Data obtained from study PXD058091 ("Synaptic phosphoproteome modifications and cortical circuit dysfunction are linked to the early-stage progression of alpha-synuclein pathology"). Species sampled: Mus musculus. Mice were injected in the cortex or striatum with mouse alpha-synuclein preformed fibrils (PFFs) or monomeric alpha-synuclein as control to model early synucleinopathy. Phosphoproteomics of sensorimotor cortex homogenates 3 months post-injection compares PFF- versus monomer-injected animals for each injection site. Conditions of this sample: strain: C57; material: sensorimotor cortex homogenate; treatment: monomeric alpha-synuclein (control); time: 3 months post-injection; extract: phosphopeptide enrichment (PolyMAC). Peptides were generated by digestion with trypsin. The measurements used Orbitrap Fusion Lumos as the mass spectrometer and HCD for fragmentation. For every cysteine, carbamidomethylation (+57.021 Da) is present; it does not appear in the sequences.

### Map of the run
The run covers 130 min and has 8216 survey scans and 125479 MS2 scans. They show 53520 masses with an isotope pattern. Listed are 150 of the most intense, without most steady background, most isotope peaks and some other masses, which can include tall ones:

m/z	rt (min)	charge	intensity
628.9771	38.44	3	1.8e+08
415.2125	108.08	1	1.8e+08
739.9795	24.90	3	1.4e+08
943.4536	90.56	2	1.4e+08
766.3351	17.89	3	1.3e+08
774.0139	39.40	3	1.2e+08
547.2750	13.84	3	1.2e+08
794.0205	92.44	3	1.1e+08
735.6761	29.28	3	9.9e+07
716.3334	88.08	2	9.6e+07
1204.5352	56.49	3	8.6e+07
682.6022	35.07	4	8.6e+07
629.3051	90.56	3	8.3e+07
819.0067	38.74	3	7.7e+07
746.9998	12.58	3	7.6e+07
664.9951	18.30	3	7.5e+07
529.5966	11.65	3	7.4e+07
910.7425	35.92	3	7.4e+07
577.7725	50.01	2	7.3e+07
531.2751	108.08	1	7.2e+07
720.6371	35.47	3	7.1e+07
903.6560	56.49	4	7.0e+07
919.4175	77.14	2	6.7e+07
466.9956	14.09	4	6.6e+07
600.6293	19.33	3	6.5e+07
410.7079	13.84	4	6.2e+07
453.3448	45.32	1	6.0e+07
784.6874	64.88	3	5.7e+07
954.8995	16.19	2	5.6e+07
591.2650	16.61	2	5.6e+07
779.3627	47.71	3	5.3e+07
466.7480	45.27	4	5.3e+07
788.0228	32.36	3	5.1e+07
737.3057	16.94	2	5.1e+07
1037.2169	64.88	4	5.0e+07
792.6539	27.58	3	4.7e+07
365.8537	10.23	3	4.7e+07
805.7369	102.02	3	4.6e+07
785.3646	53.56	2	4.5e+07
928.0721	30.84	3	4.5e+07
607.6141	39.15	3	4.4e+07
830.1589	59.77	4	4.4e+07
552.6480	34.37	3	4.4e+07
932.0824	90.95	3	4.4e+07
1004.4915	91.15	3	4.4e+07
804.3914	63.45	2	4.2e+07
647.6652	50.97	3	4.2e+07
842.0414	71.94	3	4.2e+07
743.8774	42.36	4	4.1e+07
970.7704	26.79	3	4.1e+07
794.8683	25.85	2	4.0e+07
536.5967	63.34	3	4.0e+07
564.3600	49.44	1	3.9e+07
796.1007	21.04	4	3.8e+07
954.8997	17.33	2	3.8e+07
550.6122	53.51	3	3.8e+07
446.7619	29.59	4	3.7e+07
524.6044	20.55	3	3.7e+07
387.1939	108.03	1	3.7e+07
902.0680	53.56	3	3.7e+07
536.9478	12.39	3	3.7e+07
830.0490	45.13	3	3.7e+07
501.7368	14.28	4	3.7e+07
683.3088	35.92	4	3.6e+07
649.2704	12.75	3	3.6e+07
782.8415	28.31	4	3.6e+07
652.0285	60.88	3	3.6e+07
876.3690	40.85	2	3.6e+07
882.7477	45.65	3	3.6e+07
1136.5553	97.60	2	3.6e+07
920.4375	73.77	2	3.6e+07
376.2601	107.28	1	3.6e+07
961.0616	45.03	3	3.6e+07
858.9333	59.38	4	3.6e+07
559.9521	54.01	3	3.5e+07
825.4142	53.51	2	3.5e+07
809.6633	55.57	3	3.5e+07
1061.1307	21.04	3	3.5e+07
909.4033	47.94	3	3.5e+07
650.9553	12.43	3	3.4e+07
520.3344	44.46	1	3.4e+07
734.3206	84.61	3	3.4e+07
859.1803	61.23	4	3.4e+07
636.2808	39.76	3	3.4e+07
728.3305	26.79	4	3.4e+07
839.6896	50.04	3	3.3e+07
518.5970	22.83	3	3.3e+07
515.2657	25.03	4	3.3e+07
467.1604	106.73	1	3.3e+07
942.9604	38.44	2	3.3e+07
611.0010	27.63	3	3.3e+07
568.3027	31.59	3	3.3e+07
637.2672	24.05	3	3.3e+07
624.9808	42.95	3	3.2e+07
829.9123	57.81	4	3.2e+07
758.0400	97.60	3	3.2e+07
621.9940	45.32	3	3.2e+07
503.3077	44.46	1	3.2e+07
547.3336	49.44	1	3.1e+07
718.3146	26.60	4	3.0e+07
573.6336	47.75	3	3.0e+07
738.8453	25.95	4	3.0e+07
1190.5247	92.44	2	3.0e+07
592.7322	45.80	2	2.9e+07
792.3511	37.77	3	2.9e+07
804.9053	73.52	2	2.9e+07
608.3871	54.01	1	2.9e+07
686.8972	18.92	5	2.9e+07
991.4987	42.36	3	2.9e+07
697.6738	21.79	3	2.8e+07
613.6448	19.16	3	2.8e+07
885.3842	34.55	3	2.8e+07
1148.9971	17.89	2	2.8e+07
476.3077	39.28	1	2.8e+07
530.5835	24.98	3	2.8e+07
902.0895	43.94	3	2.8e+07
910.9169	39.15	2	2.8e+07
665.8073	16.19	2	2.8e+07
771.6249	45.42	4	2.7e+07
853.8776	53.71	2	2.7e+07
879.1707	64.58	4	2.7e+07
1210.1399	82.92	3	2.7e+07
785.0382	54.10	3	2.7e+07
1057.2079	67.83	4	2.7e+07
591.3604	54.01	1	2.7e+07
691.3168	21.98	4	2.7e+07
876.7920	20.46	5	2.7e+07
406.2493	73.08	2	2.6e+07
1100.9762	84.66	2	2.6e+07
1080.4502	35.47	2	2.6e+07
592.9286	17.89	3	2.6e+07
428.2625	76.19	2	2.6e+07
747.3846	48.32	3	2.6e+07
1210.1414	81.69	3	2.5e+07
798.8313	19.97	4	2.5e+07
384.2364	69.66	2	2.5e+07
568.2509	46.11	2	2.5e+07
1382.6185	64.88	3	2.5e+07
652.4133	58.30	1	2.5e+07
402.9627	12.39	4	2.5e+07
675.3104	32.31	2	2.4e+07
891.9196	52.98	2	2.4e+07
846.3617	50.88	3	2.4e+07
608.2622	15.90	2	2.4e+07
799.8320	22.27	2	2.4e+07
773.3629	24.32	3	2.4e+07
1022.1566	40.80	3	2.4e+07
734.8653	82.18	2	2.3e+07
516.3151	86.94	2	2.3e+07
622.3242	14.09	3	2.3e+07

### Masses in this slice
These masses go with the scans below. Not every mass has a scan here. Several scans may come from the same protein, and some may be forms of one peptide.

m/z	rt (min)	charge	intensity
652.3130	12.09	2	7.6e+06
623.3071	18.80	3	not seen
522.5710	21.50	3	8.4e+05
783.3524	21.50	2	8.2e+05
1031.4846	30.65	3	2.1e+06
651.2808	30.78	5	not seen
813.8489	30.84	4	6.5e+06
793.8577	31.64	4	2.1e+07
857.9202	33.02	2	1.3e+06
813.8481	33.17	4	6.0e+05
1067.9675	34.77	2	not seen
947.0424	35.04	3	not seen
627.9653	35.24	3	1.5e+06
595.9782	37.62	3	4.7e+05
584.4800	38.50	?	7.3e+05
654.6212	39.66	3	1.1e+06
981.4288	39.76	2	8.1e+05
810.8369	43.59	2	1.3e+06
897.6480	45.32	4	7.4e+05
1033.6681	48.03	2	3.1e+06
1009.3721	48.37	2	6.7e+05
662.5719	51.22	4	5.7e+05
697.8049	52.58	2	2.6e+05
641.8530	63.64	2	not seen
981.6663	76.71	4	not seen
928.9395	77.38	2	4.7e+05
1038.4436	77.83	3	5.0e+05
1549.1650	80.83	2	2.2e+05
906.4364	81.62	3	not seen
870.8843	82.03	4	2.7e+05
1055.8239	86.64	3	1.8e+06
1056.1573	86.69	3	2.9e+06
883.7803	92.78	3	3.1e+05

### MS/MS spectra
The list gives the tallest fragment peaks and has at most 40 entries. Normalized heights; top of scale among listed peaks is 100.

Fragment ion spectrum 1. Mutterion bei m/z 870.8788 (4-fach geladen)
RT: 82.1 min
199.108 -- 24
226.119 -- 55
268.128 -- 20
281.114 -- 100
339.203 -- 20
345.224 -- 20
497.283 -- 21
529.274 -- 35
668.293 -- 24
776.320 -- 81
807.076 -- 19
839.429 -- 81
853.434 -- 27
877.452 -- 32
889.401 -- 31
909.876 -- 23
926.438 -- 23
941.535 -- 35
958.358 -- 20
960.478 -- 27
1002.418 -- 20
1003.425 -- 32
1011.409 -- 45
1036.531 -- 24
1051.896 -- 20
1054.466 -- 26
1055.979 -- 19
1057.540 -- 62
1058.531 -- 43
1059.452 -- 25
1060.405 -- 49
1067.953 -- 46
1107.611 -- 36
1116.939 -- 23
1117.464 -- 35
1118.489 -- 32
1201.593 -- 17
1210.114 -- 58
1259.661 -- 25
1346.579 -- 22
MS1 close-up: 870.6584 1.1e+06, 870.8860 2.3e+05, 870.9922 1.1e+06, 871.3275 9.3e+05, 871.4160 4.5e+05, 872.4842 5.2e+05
Candidates: none found

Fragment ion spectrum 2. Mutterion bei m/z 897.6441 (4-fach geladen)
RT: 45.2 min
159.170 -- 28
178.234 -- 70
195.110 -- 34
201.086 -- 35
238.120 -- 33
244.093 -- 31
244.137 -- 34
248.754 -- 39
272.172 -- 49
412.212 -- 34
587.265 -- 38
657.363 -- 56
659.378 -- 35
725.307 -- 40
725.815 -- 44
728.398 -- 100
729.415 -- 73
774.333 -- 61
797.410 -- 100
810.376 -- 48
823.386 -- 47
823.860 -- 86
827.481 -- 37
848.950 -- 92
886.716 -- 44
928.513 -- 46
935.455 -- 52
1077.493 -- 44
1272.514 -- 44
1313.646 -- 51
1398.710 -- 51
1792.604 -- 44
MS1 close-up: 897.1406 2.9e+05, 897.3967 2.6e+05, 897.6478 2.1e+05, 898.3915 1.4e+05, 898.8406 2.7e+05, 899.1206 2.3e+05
Candidates:
  SRPPEQDGSGGDHEPVPS(+79.97)EPGS(+79.97)PTTTVAATAAAPR via the M+1 peak | 0.35
  SRPPEQDGSGGDHEPVPSEPGS(+79.97)PT(+79.97)TTVAATAAAPR via the M+1 peak | 0.05
Positional isomers that this scan does not fully resolve.
Peak assignments, taking the likeliest candidate:
y2	272.172
y7	657.363
y8	728.398
y9	827.481
y10	928.513
b2	244.137
b7	810.376
b14++	725.307
b14++ M+1	725.815

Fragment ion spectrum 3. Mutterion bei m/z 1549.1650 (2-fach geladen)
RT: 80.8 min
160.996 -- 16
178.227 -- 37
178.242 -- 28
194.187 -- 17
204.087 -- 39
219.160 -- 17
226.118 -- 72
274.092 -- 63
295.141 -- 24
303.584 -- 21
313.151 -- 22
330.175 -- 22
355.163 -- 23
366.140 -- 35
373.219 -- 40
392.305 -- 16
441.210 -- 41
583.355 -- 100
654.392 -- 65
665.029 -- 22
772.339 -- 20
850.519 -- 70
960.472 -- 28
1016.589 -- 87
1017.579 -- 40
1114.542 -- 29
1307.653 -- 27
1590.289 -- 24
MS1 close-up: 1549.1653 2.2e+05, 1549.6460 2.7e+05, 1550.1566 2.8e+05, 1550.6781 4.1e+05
Candidates:
  EMAPQSQPQEELEMGS(+79.97)MPS(+79.97)PVAPLPTR | 0.55
Peak assignments:
y3	373.219
y5	583.355
y6	654.392
y8	850.519
y10-H3PO4	1016.589
PQS-H2O internal	295.141
PQS internal	313.151
PQE internal	355.163
PQSQ internal	441.210

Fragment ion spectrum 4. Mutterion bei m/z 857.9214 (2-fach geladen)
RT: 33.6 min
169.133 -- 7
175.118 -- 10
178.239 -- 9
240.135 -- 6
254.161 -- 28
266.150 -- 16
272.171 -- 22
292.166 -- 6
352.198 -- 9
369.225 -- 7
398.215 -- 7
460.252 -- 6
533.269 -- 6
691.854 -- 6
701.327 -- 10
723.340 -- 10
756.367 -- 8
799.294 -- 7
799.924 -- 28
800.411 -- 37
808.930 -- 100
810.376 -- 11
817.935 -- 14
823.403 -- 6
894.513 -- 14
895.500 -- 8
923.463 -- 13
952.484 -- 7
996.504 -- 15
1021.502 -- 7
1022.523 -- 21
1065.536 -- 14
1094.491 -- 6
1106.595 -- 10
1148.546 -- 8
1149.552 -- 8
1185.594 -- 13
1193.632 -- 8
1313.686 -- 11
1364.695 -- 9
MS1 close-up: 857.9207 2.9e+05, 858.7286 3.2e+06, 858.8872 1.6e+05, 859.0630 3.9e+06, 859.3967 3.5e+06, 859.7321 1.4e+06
Candidates:
  RPS(+79.97)TSPDVLQGQPPR | 0.55
  RPST(+79.97)SPDVLQGQPPR | 0.30
  RPSTS(+79.97)PDVLQGQPPR | 0.10
Positional isomers that this scan does not fully resolve.
Peak assignments, taking the likeliest candidate:
y1	175.118
y2	272.171
y3	369.225
y8	894.513
y10	1106.595
y11	1193.632
b2	254.161
y3-NH3	352.198
b7-H3PO4	723.340
parent-H3PO4++	808.930

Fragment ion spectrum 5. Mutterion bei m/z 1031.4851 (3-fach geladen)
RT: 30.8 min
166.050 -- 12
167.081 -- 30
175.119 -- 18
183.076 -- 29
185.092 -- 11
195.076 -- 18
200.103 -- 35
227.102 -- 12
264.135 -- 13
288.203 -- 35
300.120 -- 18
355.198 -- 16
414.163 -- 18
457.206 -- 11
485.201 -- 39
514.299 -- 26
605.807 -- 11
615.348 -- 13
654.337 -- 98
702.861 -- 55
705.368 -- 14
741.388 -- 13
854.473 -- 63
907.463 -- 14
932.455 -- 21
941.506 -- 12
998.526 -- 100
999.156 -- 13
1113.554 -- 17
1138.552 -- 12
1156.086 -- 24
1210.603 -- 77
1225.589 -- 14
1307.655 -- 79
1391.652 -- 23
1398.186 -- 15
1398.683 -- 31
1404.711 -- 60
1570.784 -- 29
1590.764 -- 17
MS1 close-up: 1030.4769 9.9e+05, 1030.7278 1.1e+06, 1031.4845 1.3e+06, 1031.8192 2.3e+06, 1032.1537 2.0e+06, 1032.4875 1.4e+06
Candidates:
  AQPSDNAPEKGNKSPS(+79.97)PPPDGSPAATPEIR | 0.50
  AQPSDNAPEKGNKS(+79.97)PSPPPDGSPAATPEIR | 0.35
Positional isomers that this scan does not fully resolve.
Peak assignments, taking the likeliest candidate:
y1	175.119
y2	288.203
y4	514.299
y5	615.348
y8	854.473
y9	941.506
y10	998.526
y11	1113.554
y12	1210.603
y12++	605.807
y13	1307.655
y13++	654.337
y14	1404.711
y14++	702.861
b2	200.103
y16-H3PO4	1570.784
y23-H3PO4++	1156.086
y28-H3PO4++	1398.186
b2-NH3	183.076
b16-H3PO4	1590.764
PS-H2O internal	167.081
PS internal	185.092
PE internal	227.102
PSD internal	300.120
PEK internal	355.198
PSDN internal	414.163
PSDNA internal	485.201
y28-H3PO4++ M+1	1398.683

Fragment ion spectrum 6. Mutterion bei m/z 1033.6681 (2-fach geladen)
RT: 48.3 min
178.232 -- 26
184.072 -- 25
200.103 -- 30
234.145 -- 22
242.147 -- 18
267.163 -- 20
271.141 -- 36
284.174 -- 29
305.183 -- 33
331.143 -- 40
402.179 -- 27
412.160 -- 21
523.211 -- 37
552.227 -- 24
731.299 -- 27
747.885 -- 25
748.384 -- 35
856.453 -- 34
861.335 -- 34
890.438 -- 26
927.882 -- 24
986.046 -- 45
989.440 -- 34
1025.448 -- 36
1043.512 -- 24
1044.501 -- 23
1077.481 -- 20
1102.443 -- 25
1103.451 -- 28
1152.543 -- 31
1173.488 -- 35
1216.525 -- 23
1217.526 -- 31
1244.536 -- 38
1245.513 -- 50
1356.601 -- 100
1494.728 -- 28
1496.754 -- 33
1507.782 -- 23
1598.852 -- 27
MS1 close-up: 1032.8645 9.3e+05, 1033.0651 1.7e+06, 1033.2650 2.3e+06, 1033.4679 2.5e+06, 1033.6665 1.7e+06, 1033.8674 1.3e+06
Candidates: no reliable match

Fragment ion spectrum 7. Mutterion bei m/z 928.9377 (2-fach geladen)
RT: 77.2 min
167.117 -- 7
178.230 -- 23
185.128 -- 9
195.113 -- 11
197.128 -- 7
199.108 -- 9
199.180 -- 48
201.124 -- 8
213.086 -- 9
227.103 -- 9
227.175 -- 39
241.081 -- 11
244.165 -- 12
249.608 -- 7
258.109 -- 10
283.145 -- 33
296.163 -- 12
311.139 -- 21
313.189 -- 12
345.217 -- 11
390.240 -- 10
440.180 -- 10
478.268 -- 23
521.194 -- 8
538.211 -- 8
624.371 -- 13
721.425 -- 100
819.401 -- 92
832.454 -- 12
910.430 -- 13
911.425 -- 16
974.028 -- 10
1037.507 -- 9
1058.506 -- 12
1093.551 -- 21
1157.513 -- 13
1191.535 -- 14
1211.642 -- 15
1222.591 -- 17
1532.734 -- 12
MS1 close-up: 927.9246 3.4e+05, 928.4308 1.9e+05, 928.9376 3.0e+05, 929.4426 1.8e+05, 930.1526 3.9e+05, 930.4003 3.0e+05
Candidates:
  LIYFEDEQPPTLS(+79.97)PK | 0.98
Peak assignments:
y2	244.165
y7	819.401
y10	1191.535
b2	227.175
b3	390.240
b7	910.430
y3-H3PO4	313.189
y6-H3PO4	624.371
y7-H3PO4	721.425
y9-H2O	1058.506
y10-H3PO4	1093.551
y11-H3PO4	1222.591
y13-H3PO4	1532.734
a2	199.180
PP-CO internal	167.117
PP internal	195.113
PT internal	199.108
EQ internal	258.109
YF-CO internal	283.145
PPT internal	296.163
YF internal	311.139
YFE internal	440.180

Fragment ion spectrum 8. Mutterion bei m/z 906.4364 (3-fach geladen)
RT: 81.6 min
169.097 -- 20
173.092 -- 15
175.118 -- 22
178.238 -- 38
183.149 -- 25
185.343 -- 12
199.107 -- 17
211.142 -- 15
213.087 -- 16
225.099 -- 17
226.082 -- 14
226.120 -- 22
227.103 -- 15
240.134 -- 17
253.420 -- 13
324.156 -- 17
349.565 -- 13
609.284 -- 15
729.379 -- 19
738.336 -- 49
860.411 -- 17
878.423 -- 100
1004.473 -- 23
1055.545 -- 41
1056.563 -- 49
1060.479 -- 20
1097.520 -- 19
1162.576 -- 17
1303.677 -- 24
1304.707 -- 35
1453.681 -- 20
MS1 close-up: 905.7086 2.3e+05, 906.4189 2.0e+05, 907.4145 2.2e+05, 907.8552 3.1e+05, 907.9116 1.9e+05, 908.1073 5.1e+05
Candidates: unassigned

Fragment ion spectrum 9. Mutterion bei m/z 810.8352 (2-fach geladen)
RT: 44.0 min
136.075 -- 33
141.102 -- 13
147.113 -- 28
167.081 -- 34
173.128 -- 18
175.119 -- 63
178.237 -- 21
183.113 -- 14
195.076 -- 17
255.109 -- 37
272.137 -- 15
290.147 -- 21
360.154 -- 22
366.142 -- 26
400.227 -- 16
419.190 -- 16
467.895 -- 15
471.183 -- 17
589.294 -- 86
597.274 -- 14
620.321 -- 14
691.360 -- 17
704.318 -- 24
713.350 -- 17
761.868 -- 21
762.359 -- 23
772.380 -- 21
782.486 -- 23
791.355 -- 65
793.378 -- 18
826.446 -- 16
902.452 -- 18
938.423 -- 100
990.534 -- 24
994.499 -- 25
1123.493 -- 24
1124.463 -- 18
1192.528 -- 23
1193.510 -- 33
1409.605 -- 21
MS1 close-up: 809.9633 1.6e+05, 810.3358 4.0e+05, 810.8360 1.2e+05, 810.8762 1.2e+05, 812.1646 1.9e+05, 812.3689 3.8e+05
Candidates:
  ISES(+79.97)GQFSDGLEDR via the M+1 peak | 0.75
  IS(+79.97)ESGQFSDGLEDR via the M+1 peak | 0.25
Positional isomers that this scan does not fully resolve.
Peak assignments, taking the likeliest candidate:
y1	175.119
y2	290.147
y3	419.190
y5	589.294
y6	704.318
y7	791.355
y8	938.423
y10	1123.493
y2-H2O	272.137
y11-H3PO4	1192.528
b2-H2O	183.113
a2	173.128

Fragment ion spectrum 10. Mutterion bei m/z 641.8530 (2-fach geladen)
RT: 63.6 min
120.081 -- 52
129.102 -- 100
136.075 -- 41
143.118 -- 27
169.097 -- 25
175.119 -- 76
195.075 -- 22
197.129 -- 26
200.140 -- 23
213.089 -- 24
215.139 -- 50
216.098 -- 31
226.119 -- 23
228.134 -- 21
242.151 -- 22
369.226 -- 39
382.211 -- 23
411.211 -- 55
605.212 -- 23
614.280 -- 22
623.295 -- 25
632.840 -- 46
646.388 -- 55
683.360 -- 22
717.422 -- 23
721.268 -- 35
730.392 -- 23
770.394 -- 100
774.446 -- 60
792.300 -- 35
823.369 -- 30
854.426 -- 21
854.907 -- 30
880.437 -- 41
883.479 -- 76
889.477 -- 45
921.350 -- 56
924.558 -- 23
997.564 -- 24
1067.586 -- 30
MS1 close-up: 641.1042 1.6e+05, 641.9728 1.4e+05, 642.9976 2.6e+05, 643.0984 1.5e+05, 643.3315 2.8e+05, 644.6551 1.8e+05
Candidates:
  QSALISWQPPR | 0.99
Peak assignments:
y1	175.119
y3	369.226
y5	683.360
y6	770.394
y7	883.479
y9	1067.586
b2	216.098
b4-H2O	382.211
parent-H2O++	632.840

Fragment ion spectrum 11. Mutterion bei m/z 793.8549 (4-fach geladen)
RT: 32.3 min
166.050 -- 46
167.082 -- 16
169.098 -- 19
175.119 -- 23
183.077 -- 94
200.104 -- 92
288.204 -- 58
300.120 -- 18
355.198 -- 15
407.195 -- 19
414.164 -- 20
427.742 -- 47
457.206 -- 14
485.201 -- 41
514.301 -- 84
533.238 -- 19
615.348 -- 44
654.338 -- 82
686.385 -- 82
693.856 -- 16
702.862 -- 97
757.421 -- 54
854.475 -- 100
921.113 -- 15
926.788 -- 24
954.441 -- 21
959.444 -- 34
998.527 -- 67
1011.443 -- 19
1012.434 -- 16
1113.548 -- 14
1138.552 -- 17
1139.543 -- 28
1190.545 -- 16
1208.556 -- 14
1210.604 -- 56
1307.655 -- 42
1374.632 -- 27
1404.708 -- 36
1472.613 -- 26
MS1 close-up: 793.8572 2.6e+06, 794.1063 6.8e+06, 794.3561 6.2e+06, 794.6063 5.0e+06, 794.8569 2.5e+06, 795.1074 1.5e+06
Candidates:
  AQPSDNAPEKGNKS(+79.97)PS(+79.97)PPPDGSPAATPEIR | 0.65
  AQPS(+79.97)DNAPEKGNKS(+79.97)PSPPPDGSPAATPEIR | 0.15
  AQPS(+79.97)DNAPEKGNKSPS(+79.97)PPPDGSPAATPEIR | 0.10
Positional isomers that this scan does not fully resolve.
Peak assignments, taking the likeliest candidate:
y1	175.119
y2	288.204
y4	514.301
y5	615.348
y6	686.385
y7	757.421
y8	854.475
y8++	427.742
y10	998.527
y11	1113.548
y12	1210.604
y13	1307.655
y13++	654.338
y14	1404.708
y14++	702.862
b2	200.104
y14-H2O++	693.856
b2-NH3	183.077
AP internal	169.098
PSD internal	300.120
PEK internal	355.198
PPPD internal	407.195
PSDN internal	414.164
PSDNA internal	485.201

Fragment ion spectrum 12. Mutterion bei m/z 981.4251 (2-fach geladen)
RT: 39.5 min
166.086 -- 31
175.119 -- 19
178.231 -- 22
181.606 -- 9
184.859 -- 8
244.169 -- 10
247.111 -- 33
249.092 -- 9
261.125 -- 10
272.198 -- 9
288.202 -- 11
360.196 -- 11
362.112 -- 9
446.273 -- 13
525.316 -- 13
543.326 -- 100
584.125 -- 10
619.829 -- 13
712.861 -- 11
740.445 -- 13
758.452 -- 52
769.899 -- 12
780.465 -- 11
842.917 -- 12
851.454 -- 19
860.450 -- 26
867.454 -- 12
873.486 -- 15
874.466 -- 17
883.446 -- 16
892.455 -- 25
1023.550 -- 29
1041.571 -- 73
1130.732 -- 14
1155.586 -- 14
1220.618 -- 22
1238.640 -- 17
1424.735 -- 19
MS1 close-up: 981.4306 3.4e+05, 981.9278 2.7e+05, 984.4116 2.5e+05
Candidates:
  VM(+15.99)LGET(+79.97)NPADS(+79.97)KPGTIR | 0.98
Peak assignments:
y1	175.119
y2	288.202
y4	446.273
y5	543.326
b2	247.111
b3	360.196
y5-H2O	525.316
y7-H3PO4	740.445
y10-H3PO4	1023.550

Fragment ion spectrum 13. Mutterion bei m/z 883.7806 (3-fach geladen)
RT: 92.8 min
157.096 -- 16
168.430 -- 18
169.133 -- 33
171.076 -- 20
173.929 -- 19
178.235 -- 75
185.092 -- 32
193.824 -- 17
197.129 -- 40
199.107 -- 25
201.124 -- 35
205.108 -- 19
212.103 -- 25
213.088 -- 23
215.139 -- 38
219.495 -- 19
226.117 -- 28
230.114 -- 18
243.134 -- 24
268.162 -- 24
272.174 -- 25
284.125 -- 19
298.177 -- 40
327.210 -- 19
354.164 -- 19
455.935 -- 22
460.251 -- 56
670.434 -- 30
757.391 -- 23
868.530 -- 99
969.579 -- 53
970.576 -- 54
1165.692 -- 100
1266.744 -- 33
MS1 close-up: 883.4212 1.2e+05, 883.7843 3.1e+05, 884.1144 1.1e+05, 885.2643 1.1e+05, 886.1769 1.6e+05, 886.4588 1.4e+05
Candidates:
  ELILS(+79.97)SEPS(+79.97)PAVTPVTPTTLIAPR | 0.50
  ELILSS(+79.97)EPS(+79.97)PAVTPVTPTTLIAPR | 0.20
  ELILS(+79.97)S(+79.97)EPSPAVTPVTPTTLIAPR | 0.10
Positional isomers that this scan does not fully resolve.
Peak assignments, taking the likeliest candidate:
y2	272.174
y6	670.434
y8	868.530
y9	969.579
y11	1165.692
y12	1266.744
b2	243.134
y6-NH3++	327.210
a2	215.139
VTP internal	298.177
y9 M+1	970.576

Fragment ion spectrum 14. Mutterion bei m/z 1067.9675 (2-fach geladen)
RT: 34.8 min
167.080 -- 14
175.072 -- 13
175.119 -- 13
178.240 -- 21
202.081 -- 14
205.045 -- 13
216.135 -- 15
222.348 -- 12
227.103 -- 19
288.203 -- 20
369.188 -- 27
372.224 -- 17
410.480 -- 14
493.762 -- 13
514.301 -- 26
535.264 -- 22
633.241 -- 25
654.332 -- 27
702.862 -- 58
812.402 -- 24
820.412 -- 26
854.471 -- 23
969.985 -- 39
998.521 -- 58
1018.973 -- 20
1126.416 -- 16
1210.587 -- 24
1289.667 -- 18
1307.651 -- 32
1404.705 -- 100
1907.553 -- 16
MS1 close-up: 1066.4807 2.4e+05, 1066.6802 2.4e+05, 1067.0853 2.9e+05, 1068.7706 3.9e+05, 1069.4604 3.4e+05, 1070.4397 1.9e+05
Candidates:
  GNKS(+79.97)PS(+79.97)PPPDGSPAATPEIR | 0.90
Peak assignments:
y1	175.119
y2	288.203
y4	514.301
y8	854.471
y10	998.521
y12	1210.587
y13	1307.651
y13++	654.332
y14	1404.705
y14++	702.862
b4-H3PO4	369.188
b6-H3PO4	633.241
parent-H3PO4++	1018.973
PE internal	227.103

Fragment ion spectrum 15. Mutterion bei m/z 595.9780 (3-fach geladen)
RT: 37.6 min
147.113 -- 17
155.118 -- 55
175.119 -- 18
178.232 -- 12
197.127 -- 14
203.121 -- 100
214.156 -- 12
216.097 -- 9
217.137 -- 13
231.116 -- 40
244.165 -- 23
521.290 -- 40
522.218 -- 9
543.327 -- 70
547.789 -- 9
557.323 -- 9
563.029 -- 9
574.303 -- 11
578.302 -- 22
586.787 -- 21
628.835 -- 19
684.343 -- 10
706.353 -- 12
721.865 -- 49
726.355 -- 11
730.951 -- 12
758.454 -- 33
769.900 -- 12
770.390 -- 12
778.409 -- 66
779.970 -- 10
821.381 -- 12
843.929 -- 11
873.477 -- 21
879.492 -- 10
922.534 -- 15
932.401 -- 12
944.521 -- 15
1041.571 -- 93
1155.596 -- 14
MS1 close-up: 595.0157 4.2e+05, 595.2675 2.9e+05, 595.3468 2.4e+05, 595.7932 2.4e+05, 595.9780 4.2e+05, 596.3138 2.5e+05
Candidates:
  VMLGETNPADSKPGTIR | 0.99
Peak assignments:
y1	175.119
y5	543.327
y7	758.454
y8	873.477
y9	944.521
y10	1041.571
y10++	521.290
y12++	628.835
y14++	721.865
y15++	778.409
y16++	843.929
b2	231.116
y15-NH3++	769.900
a2	203.121
TN internal	216.097

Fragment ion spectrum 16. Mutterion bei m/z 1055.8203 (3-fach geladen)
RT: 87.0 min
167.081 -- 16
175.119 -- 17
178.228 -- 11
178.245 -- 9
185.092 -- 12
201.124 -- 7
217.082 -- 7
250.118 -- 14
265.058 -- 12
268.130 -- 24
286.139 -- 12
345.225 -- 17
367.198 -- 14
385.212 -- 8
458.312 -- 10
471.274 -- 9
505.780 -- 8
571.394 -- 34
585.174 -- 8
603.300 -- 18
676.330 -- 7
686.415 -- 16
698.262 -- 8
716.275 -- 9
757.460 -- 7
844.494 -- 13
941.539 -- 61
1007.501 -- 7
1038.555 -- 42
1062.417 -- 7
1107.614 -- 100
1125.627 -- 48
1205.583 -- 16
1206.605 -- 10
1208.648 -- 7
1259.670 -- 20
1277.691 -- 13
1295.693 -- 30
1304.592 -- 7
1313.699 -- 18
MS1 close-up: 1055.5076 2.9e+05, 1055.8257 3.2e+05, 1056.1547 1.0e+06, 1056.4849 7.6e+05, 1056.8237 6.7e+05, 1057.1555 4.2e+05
Candidates:
  DTSSNDINGGVEPTPSTVSTPS(+79.97)PSADLLGLR via the M+1 peak | 0.45
  DTSSNDIN(+0.98)GGVEPT(+79.97)PSTVSTPSPSADLLGLR | 0.20
  DTSSN(+0.98)DINGGVEPT(+79.97)PSTVSTPSPSADLLGLR | 0.15
Peak assignments, taking the likeliest candidate:
y1	175.119
y3	345.225
y4	458.312
y5	571.394
y6	686.415
y7	757.460
y8	844.494
y9	941.539
y9++	471.274
y11	1205.583
y11++	603.300
b2	217.082
y10-H3PO4++	505.780
y11-H3PO4	1107.614
y12-H3PO4	1208.648
y13-H3PO4	1295.693
b7-NH3	716.275
PS-H2O internal	167.081
PS internal	185.092
TV internal	201.124
PS(+79.97) internal	265.058
GVE-H2O internal	268.130
GVE internal	286.139

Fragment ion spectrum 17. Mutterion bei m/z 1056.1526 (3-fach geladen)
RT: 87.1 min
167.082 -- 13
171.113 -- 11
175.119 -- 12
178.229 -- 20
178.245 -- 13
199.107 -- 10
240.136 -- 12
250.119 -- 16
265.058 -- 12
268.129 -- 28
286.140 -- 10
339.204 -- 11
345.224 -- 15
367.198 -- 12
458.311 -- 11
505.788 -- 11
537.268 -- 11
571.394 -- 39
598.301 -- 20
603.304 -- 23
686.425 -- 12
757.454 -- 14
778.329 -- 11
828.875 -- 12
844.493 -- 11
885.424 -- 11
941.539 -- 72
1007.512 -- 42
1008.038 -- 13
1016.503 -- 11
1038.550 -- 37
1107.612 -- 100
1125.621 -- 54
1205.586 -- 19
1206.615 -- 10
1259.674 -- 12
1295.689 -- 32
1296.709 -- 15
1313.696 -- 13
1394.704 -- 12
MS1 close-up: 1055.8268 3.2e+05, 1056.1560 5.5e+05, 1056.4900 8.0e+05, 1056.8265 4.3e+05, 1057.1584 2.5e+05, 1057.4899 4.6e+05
Candidates:
  DTSSNDINGGVEPTPSTVSTPS(+79.97)PSADLLGLR via the M+2 peak | 0.50
  DTS(+79.97)SNDIN(+0.98)GGVEPTPSTVSTPSPSADLLGLR via the M+1 peak | 0.30
  DTS(+79.97)SN(+0.98)DINGGVEPTPSTVSTPSPSADLLGLR via the M+1 peak | 0.05
Peak assignments, taking the likeliest candidate:
y1	175.119
y3	345.224
y4	458.311
y5	571.394
y6	686.425
y7	757.454
y8	844.493
y9	941.539
y11	1205.586
y11++	603.304
y10-H3PO4++	505.788
y11-H3PO4	1107.612
y13-H3PO4	1295.689
LG internal	171.113
PT internal	199.107
PS(+79.97) internal	265.058
GVE-H2O internal	268.129
GVE internal	286.140

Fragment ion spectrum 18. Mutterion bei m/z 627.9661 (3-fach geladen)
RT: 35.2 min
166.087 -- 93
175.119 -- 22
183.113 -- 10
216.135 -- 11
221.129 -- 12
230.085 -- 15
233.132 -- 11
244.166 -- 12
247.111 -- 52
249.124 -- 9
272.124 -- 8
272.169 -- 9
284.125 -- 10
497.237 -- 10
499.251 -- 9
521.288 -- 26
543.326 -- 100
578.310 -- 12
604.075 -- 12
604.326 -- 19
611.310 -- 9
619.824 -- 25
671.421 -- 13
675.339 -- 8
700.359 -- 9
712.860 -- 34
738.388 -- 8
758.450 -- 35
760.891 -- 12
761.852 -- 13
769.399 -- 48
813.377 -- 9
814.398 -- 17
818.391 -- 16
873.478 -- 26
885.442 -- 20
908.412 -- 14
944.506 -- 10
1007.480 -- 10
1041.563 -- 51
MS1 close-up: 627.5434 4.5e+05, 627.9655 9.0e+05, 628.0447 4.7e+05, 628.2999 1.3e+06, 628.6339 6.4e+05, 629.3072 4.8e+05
Compared with scan 12, the neutral mass is about 79.96 Da lighter. Shared peaks include scan 12's b2, y1 and y5.
Candidates:
  VM(+15.99)LGET(+79.97)NPADSKPGTIR | 0.99
Peak assignments:
y1	175.119
y5	543.326
y5++	272.169
y6	671.421
y7	758.450
y8	873.478
y10	1041.563
y10++	521.288
y11++	578.310
y14++	761.852
y15++	818.391
b2	247.111
y12-H3PO4++	619.824
y14-H3PO4++	712.860
y15-H3PO4++	769.399
b2-CH4SO	183.113
SK internal	216.135
PAD internal	284.125
PADSK internal	499.251

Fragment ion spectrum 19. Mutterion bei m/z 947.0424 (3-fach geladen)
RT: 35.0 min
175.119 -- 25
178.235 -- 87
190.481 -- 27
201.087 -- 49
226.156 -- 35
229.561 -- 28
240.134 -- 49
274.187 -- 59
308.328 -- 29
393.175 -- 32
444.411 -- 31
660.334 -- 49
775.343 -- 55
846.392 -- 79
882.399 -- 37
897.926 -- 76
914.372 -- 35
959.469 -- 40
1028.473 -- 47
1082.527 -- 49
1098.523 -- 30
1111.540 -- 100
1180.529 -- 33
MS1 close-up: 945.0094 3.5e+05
Candidates:
  AEGYEKT(+79.97)DDVS(+79.97)EKTS(+79.97)LADQEEVR | 0.15
  AEGY(+79.97)EKTDDVS(+79.97)EKTS(+79.97)LADQEEVR | 0.10
  AEGYEKT(+79.97)DDVS(+79.97)EKT(+79.97)SLADQEEVR | 0.10
  AEGYEKTDDVS(+79.97)EKT(+79.97)S(+79.97)LADQEEVR | 0.10
Positional isomers that this scan does not fully resolve.
Peak assignments, taking the likeliest candidate:
y1	175.119
y2	274.187
y5	660.334
y7	846.392
y8	959.469
b2	201.087
parent-H3PO4+++	914.372

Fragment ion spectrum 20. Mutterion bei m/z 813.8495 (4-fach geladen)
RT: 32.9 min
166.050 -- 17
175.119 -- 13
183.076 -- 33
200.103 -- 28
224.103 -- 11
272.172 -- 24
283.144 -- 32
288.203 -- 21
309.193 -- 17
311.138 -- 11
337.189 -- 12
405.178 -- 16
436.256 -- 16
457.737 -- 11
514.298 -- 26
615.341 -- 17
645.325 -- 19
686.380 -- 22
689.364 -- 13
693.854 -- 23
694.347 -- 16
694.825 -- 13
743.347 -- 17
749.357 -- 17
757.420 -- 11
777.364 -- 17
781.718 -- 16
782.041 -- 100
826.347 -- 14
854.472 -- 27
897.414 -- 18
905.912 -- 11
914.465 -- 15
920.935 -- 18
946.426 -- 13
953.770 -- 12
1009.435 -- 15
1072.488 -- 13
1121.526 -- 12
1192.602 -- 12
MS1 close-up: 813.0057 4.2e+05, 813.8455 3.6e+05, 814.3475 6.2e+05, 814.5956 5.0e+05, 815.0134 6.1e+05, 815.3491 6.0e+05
Compared with scan 14, the neutral mass is about 1117.45 Da heavier. Shared peaks include that scan's y1, y2, y4 and y8.
Candidates:
  AQPSDNAPEKGNKS(+79.97)PS(+79.97)PPPDGS(+79.97)PAATPEIR | 0.55
  AQPS(+79.97)DNAPEKGNKSPS(+79.97)PPPDGS(+79.97)PAATPEIR | 0.20
  AQPS(+79.97)DNAPEKGNKS(+79.97)PSPPPDGS(+79.97)PAATPEIR | 0.10
Positional isomers that this scan does not fully resolve.
Peak assignments, taking the likeliest candidate:
y1	175.119
y2	288.203
y4	514.298
y5	615.341
y6	686.380
y7	757.420
y8	854.472
y15++	826.347
b2	200.103
y12-H3PO4	1192.602
y13-H3PO4++	645.325
y14-H3PO4++	693.854
b2-NH3	183.076

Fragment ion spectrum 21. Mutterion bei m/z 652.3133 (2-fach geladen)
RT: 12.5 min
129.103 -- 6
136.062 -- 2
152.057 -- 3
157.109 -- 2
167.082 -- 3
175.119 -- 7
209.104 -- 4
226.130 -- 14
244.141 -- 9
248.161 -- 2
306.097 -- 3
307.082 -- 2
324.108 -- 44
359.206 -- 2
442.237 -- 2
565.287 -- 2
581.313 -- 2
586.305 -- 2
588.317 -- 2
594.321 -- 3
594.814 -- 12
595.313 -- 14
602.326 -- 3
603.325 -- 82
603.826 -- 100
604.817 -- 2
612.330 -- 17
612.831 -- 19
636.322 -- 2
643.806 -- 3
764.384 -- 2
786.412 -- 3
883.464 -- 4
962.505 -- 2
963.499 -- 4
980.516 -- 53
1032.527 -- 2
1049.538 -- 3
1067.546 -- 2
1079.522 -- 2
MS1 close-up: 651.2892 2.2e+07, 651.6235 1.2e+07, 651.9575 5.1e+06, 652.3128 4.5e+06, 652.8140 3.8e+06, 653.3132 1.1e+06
Candidates:
  RS(+79.97)PPPSPTTQR | 0.99
Peak assignments:
y1	175.119
y5	602.326
y7	786.412
y8	883.464
y8++	442.237
y9	980.516
b2	324.108
y1-H2O	157.109
y9-H2O	962.505
y9-NH3	963.499
y10-H3PO4	1049.538
b2-H3PO4	226.130
b2-H2O	306.097
b2-NH3	307.082
parent-H3PO4++	603.325
parent-NH3++	643.806
parent-H3PO4++ M+1	603.826

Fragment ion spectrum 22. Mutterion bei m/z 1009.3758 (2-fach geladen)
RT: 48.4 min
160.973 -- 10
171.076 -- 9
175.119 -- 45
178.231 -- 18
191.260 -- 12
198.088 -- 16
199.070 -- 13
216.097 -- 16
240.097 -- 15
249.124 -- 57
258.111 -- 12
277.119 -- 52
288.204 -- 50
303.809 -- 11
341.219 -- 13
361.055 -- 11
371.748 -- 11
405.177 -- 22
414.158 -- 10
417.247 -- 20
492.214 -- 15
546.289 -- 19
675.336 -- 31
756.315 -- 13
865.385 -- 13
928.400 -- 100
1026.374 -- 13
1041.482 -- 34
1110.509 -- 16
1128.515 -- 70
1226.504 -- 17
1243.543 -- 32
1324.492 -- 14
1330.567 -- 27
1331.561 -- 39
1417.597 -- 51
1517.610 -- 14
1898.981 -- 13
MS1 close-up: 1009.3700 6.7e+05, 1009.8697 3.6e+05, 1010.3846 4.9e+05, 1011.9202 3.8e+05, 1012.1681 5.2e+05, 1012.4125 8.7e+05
Candidates:
  FEQSSDSIS(+79.97)S(+79.97)DEEELR | 0.90
Peak assignments:
y1	175.119
y2	288.204
y3	417.247
y4	546.289
y5	675.336
b2	277.119
b3	405.177
b4	492.214
y8-H3PO4	1026.374
y10-H3PO4	1226.504
a2	249.124

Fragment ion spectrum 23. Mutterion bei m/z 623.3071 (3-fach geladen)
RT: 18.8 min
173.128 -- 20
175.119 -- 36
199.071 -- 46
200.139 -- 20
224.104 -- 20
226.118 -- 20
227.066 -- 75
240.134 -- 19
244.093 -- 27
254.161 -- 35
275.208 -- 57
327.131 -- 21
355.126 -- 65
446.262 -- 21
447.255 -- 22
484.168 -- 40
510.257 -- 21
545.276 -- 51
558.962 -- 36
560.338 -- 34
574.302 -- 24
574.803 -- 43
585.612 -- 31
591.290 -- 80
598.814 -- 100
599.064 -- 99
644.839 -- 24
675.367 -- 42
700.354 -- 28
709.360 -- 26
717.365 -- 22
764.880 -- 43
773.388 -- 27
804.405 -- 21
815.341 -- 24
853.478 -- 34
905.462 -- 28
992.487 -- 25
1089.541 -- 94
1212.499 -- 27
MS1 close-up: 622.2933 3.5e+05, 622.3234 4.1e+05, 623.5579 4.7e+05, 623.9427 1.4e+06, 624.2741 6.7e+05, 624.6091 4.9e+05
Candidates:
  EGPGQPGRGRVDSEPSSR | 0.30
Peak assignments:
y1	175.119
y10	1089.541
y10++	545.276
y13++	700.354
b10	992.487

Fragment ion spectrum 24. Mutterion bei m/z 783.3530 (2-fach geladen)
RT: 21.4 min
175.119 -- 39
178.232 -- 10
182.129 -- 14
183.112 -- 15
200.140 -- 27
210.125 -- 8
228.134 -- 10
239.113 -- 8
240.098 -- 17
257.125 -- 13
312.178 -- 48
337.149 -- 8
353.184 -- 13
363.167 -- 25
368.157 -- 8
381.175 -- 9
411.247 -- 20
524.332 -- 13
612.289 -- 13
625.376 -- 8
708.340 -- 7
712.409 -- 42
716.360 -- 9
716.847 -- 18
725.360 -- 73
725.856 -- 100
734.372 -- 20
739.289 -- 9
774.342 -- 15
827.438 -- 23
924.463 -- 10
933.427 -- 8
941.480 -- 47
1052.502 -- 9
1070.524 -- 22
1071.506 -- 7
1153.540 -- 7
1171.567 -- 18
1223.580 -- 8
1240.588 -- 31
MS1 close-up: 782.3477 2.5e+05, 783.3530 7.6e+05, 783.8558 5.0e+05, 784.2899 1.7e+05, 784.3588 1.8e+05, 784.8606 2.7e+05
Candidates:
  QVS(+79.97)TENDSTLVHR | 0.98
Peak assignments:
y1	175.119
y2	312.178
y3	411.247
y4	524.332
y5	625.376
y6	712.409
y7	827.438
y8	941.480
y9	1070.524
y10	1171.567
b2	228.134
y8-NH3	924.463
y11-H3PO4	1240.588
b2-H2O	210.125
a2	200.140
parent-H2O++	774.342

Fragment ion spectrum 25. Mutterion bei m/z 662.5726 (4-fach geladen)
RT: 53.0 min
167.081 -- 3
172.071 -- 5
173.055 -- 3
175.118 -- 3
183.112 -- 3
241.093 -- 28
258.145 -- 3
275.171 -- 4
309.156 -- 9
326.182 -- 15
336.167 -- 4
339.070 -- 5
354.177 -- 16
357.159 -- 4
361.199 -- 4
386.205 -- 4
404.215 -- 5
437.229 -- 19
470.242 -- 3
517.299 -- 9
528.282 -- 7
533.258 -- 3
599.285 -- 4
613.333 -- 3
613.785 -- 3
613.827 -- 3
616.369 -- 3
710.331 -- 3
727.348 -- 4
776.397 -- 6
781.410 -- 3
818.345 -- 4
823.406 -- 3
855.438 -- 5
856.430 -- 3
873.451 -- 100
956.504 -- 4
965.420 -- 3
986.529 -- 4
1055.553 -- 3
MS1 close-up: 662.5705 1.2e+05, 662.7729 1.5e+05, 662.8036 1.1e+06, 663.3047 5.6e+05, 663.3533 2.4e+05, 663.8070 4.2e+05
Candidates: unidentified

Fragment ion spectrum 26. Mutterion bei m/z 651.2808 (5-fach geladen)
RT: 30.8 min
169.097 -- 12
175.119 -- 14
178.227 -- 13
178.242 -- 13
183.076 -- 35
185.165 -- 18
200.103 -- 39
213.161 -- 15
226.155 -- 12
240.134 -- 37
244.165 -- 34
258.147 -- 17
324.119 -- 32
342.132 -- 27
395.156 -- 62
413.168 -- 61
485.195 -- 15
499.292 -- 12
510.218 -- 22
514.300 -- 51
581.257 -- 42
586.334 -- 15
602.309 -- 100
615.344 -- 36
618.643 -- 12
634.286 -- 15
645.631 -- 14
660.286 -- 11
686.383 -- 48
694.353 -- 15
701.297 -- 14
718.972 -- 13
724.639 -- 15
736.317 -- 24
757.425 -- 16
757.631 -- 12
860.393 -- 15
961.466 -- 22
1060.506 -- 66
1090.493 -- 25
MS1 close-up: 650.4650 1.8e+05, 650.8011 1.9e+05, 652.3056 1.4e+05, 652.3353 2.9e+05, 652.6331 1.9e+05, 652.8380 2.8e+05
Candidates:
  AQPSDNAPEKGNKS(+79.97)PS(+79.97)PPPDGS(+79.97)PAATPEIR | 0.40
  AQPS(+79.97)DNAPEKGNKSPS(+79.97)PPPDGS(+79.97)PAATPEIR | 0.05
  AQPS(+79.97)DNAPEKGNKS(+79.97)PSPPPDGS(+79.97)PAATPEIR | 0.05
Positional isomers that this scan does not fully resolve.
Peak assignments, taking the likeliest candidate:
y1	175.119
y4	514.300
y5	615.344
y6	686.383
y7	757.425
b2	200.103
b2-NH3	183.076
PAA internal	240.134

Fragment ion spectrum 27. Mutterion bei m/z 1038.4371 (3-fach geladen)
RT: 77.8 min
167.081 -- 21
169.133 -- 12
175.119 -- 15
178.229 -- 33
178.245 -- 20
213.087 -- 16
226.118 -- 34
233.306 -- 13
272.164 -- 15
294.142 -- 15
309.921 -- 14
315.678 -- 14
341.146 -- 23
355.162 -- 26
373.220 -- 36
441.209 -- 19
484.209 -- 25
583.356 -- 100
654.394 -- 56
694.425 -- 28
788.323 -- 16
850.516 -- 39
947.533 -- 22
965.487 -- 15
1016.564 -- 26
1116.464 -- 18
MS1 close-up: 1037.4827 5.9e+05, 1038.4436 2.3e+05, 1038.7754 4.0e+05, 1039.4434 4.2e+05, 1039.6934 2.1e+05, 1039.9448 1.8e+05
Candidates:
  EM(+15.99)APQSQPQEELEMGS(+79.97)MPS(+79.97)PVAPLPTR | 0.40
  EMAPQSQPQEELEM(+15.99)GS(+79.97)MPS(+79.97)PVAPLPTR | 0.05
  EMAPQSQPQEELEMGS(+79.97)M(+15.99)PS(+79.97)PVAPLPTR | 0.05
Positional isomers that this scan does not fully resolve.
Peak assignments, taking the likeliest candidate:
y1	175.119
y3	373.220
y5	583.356
y6	654.394
y8	850.516
b7	788.323
b2-CH4SO	213.087
PQE internal	355.162
PQSQ internal	441.209

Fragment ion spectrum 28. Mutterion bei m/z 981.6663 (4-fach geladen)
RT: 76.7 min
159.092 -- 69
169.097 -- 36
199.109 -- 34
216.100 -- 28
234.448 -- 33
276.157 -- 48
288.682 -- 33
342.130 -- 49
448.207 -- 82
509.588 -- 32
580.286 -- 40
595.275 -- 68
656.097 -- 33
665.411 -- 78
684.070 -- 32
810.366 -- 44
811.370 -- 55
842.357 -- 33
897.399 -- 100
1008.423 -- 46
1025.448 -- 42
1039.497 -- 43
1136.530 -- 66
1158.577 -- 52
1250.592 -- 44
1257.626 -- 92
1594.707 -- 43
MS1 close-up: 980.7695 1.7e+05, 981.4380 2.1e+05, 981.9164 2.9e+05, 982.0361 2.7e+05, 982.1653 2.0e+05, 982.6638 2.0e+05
Candidates:
  KCTIAGVAYGHVPEPEDYGCS(+79.97)PDEWQSSQFGDEK | 0.50
  KCTIAGVAYGHVPEPEDY(+79.97)GCSPDEWQSSQFGDEK | 0.10
Positional isomers that this scan does not fully resolve.
Peak assignments, taking the likeliest candidate:
y2	276.157
y4	448.207
y5	595.275
y7	810.366
y8	897.399
b11	1158.577
y9-NH3	1008.423
QS internal	216.100
PED internal	342.130
imm W	159.092

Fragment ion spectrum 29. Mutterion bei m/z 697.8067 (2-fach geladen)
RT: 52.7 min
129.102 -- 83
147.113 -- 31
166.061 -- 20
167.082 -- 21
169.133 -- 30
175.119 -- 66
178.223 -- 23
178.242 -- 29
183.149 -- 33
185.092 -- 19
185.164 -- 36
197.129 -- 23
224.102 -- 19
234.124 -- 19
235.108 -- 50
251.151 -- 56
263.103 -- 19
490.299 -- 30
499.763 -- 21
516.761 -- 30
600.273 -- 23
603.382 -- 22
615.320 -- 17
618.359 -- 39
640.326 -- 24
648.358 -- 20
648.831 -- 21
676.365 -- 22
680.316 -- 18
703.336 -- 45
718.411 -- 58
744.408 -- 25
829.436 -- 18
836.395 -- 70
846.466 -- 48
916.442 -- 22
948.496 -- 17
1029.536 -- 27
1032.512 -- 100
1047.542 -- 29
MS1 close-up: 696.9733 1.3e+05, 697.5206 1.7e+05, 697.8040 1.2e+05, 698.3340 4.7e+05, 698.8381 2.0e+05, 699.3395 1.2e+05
Candidates:
  SFS(+79.97)M(+15.99)QDLTTIR | 0.95
  S(+79.97)FSM(+15.99)QDLTTIR | 0.05
Positional isomers that this scan does not fully resolve.
Peak assignments, taking the likeliest candidate:
y1	175.119
y4	490.299
y5	603.382
y6	718.411
y7	846.466
b2	235.108
y7-NH3	829.436

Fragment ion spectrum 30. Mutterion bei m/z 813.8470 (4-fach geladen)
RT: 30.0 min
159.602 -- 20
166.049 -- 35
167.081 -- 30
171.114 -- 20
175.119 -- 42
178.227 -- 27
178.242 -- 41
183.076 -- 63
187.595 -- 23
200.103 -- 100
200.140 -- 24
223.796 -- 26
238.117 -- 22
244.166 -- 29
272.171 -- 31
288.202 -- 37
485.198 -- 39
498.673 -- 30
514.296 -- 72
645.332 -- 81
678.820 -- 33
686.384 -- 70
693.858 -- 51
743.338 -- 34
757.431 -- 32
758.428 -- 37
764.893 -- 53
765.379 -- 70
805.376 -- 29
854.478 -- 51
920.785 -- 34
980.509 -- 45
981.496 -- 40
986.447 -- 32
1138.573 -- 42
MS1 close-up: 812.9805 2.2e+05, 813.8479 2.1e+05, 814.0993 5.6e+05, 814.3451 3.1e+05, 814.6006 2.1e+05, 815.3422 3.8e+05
Relative to scan 14, the neutral mass is about 1117.44 Da heavier. The peaks in common include that scan's y1, y2, y4 and y8.
Candidates:
  AQPSDNAPEKGNKS(+79.97)PS(+79.97)PPPDGS(+79.97)PAATPEIR | 0.65
  AQPS(+79.97)DNAPEKGNKSPS(+79.97)PPPDGS(+79.97)PAATPEIR | 0.10
  AQPS(+79.97)DNAPEKGNKS(+79.97)PSPPPDGS(+79.97)PAATPEIR | 0.10
Positional isomers that this scan does not fully resolve.
Peak assignments, taking the likeliest candidate:
y1	175.119
y2	288.202
y4	514.296
y6	686.384
y7	757.431
y8	854.478
b2	200.103
y10-H3PO4	980.509
y13-H3PO4++	645.332
y14-H3PO4++	693.858
b2-NH3	183.076
PSDNA internal	485.198

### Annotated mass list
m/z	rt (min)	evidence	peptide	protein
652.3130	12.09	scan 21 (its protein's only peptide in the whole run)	RS(+79.97)PPPSPTTQR	Dnm3 (rests on one peptide)
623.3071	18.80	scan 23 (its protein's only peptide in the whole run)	EGPGQPGRGRVDSEPSSR (only a guess)	Phrf1, if the peptide is right (rests on one peptide)
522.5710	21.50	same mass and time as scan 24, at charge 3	QVS(+79.97)TENDSTLVHR	Mycbp2
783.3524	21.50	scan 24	QVS(+79.97)TENDSTLVHR	Mycbp2
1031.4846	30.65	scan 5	AQPSDNAPEKGNKSPS(+79.97)PPPDGSPAATPEIR (site uncertain)	Bin1
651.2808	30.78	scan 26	AQPSDNAPEKGNKS(+79.97)PS(+79.97)PPPDGS(+79.97)PAATPEIR (only a guess)	Bin1, if the peptide is right
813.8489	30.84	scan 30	AQPSDNAPEKGNKS(+79.97)PS(+79.97)PPPDGS(+79.97)PAATPEIR (site uncertain)	Bin1
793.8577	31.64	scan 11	AQPSDNAPEKGNKS(+79.97)PS(+79.97)PPPDGSPAATPEIR (site uncertain)	Bin1
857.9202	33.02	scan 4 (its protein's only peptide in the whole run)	RPS(+79.97)TSPDVLQGQPPR (site uncertain)	Ube2j1 (rests on one peptide)
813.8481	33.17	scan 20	AQPSDNAPEKGNKS(+79.97)PS(+79.97)PPPDGS(+79.97)PAATPEIR (site uncertain)	Bin1
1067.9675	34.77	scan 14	GNKS(+79.97)PS(+79.97)PPPDGSPAATPEIR	Bin1
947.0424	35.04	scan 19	AEGYEKT(+79.97)DDVS(+79.97)EKTS(+79.97)LADQEEVR (only a guess)	Atp8a1, if the peptide is right
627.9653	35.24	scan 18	VM(+15.99)LGET(+79.97)NPADSKPGTIR	Nme1nme2 (or a close relative)
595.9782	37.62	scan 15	VMLGETNPADSKPGTIR	Nme1nme2 (or a close relative)
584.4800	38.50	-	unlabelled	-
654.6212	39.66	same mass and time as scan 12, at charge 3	VM(+15.99)LGET(+79.97)NPADS(+79.97)KPGTIR	Nme1nme2 (or a close relative)
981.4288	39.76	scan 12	VM(+15.99)LGET(+79.97)NPADS(+79.97)KPGTIR	Nme1nme2 (or a close relative)
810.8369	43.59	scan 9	ISES(+79.97)GQFSDGLEDR via the M+1 peak (site uncertain)	Tmem163
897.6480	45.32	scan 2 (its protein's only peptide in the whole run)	SRPPEQDGSGGDHEPVPS(+79.97)EPGS(+79.97)PTTTVAATAAAPR via the M+1 peak (only a guess)	Fam8a1, if the peptide is right (rests on one peptide)
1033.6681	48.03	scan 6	unlabelled	-
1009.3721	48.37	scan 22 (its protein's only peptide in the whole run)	FEQSSDSIS(+79.97)S(+79.97)DEEELR	Rundc3b (rests on one peptide)
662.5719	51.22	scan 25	unlabelled	-
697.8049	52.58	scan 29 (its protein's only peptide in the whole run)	SFS(+79.97)M(+15.99)QDLTTIR (site uncertain)	Reep1 (rests on one peptide)
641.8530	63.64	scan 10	QSALISWQPPR	Tnr
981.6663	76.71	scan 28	KCTIAGVAYGHVPEPEDYGCS(+79.97)PDEWQSSQFGDEK (only a guess)	Atp8a1, if the peptide is right
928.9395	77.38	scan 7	LIYFEDEQPPTLS(+79.97)PK	a variant or close relative of Kcnma1
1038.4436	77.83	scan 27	EM(+15.99)APQSQPQEELEMGS(+79.97)MPS(+79.97)PVAPLPTR (only a guess)	Kcnb1, if the peptide is right
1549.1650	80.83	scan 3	EMAPQSQPQEELEMGS(+79.97)MPS(+79.97)PVAPLPTR (uncertain)	Kcnb1, if the peptide is right
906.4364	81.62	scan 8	unlabelled	-
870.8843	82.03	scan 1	unlabelled	-
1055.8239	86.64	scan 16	DTSSNDINGGVEPTPSTVSTPS(+79.97)PSADLLGLR via the M+1 peak (modification uncertain)	Ap2a1
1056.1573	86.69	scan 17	DTSSNDINGGVEPTPSTVSTPS(+79.97)PSADLLGLR via the M+2 peak (modification uncertain)	Ap2a1
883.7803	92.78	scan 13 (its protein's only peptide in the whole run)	ELILS(+79.97)SEPS(+79.97)PAVTPVTPTTLIAPR (only a guess)	Snx2, if the peptide is right (rests on one peptide)

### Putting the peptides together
- Scans 5, 11, 14, 20 and 30: 2 peptides of Myc box-dependent-interacting protein 1 (Bin1, O08539). These scans cover residues 283-312 of its 588 residues. Scan 26 may belong here too.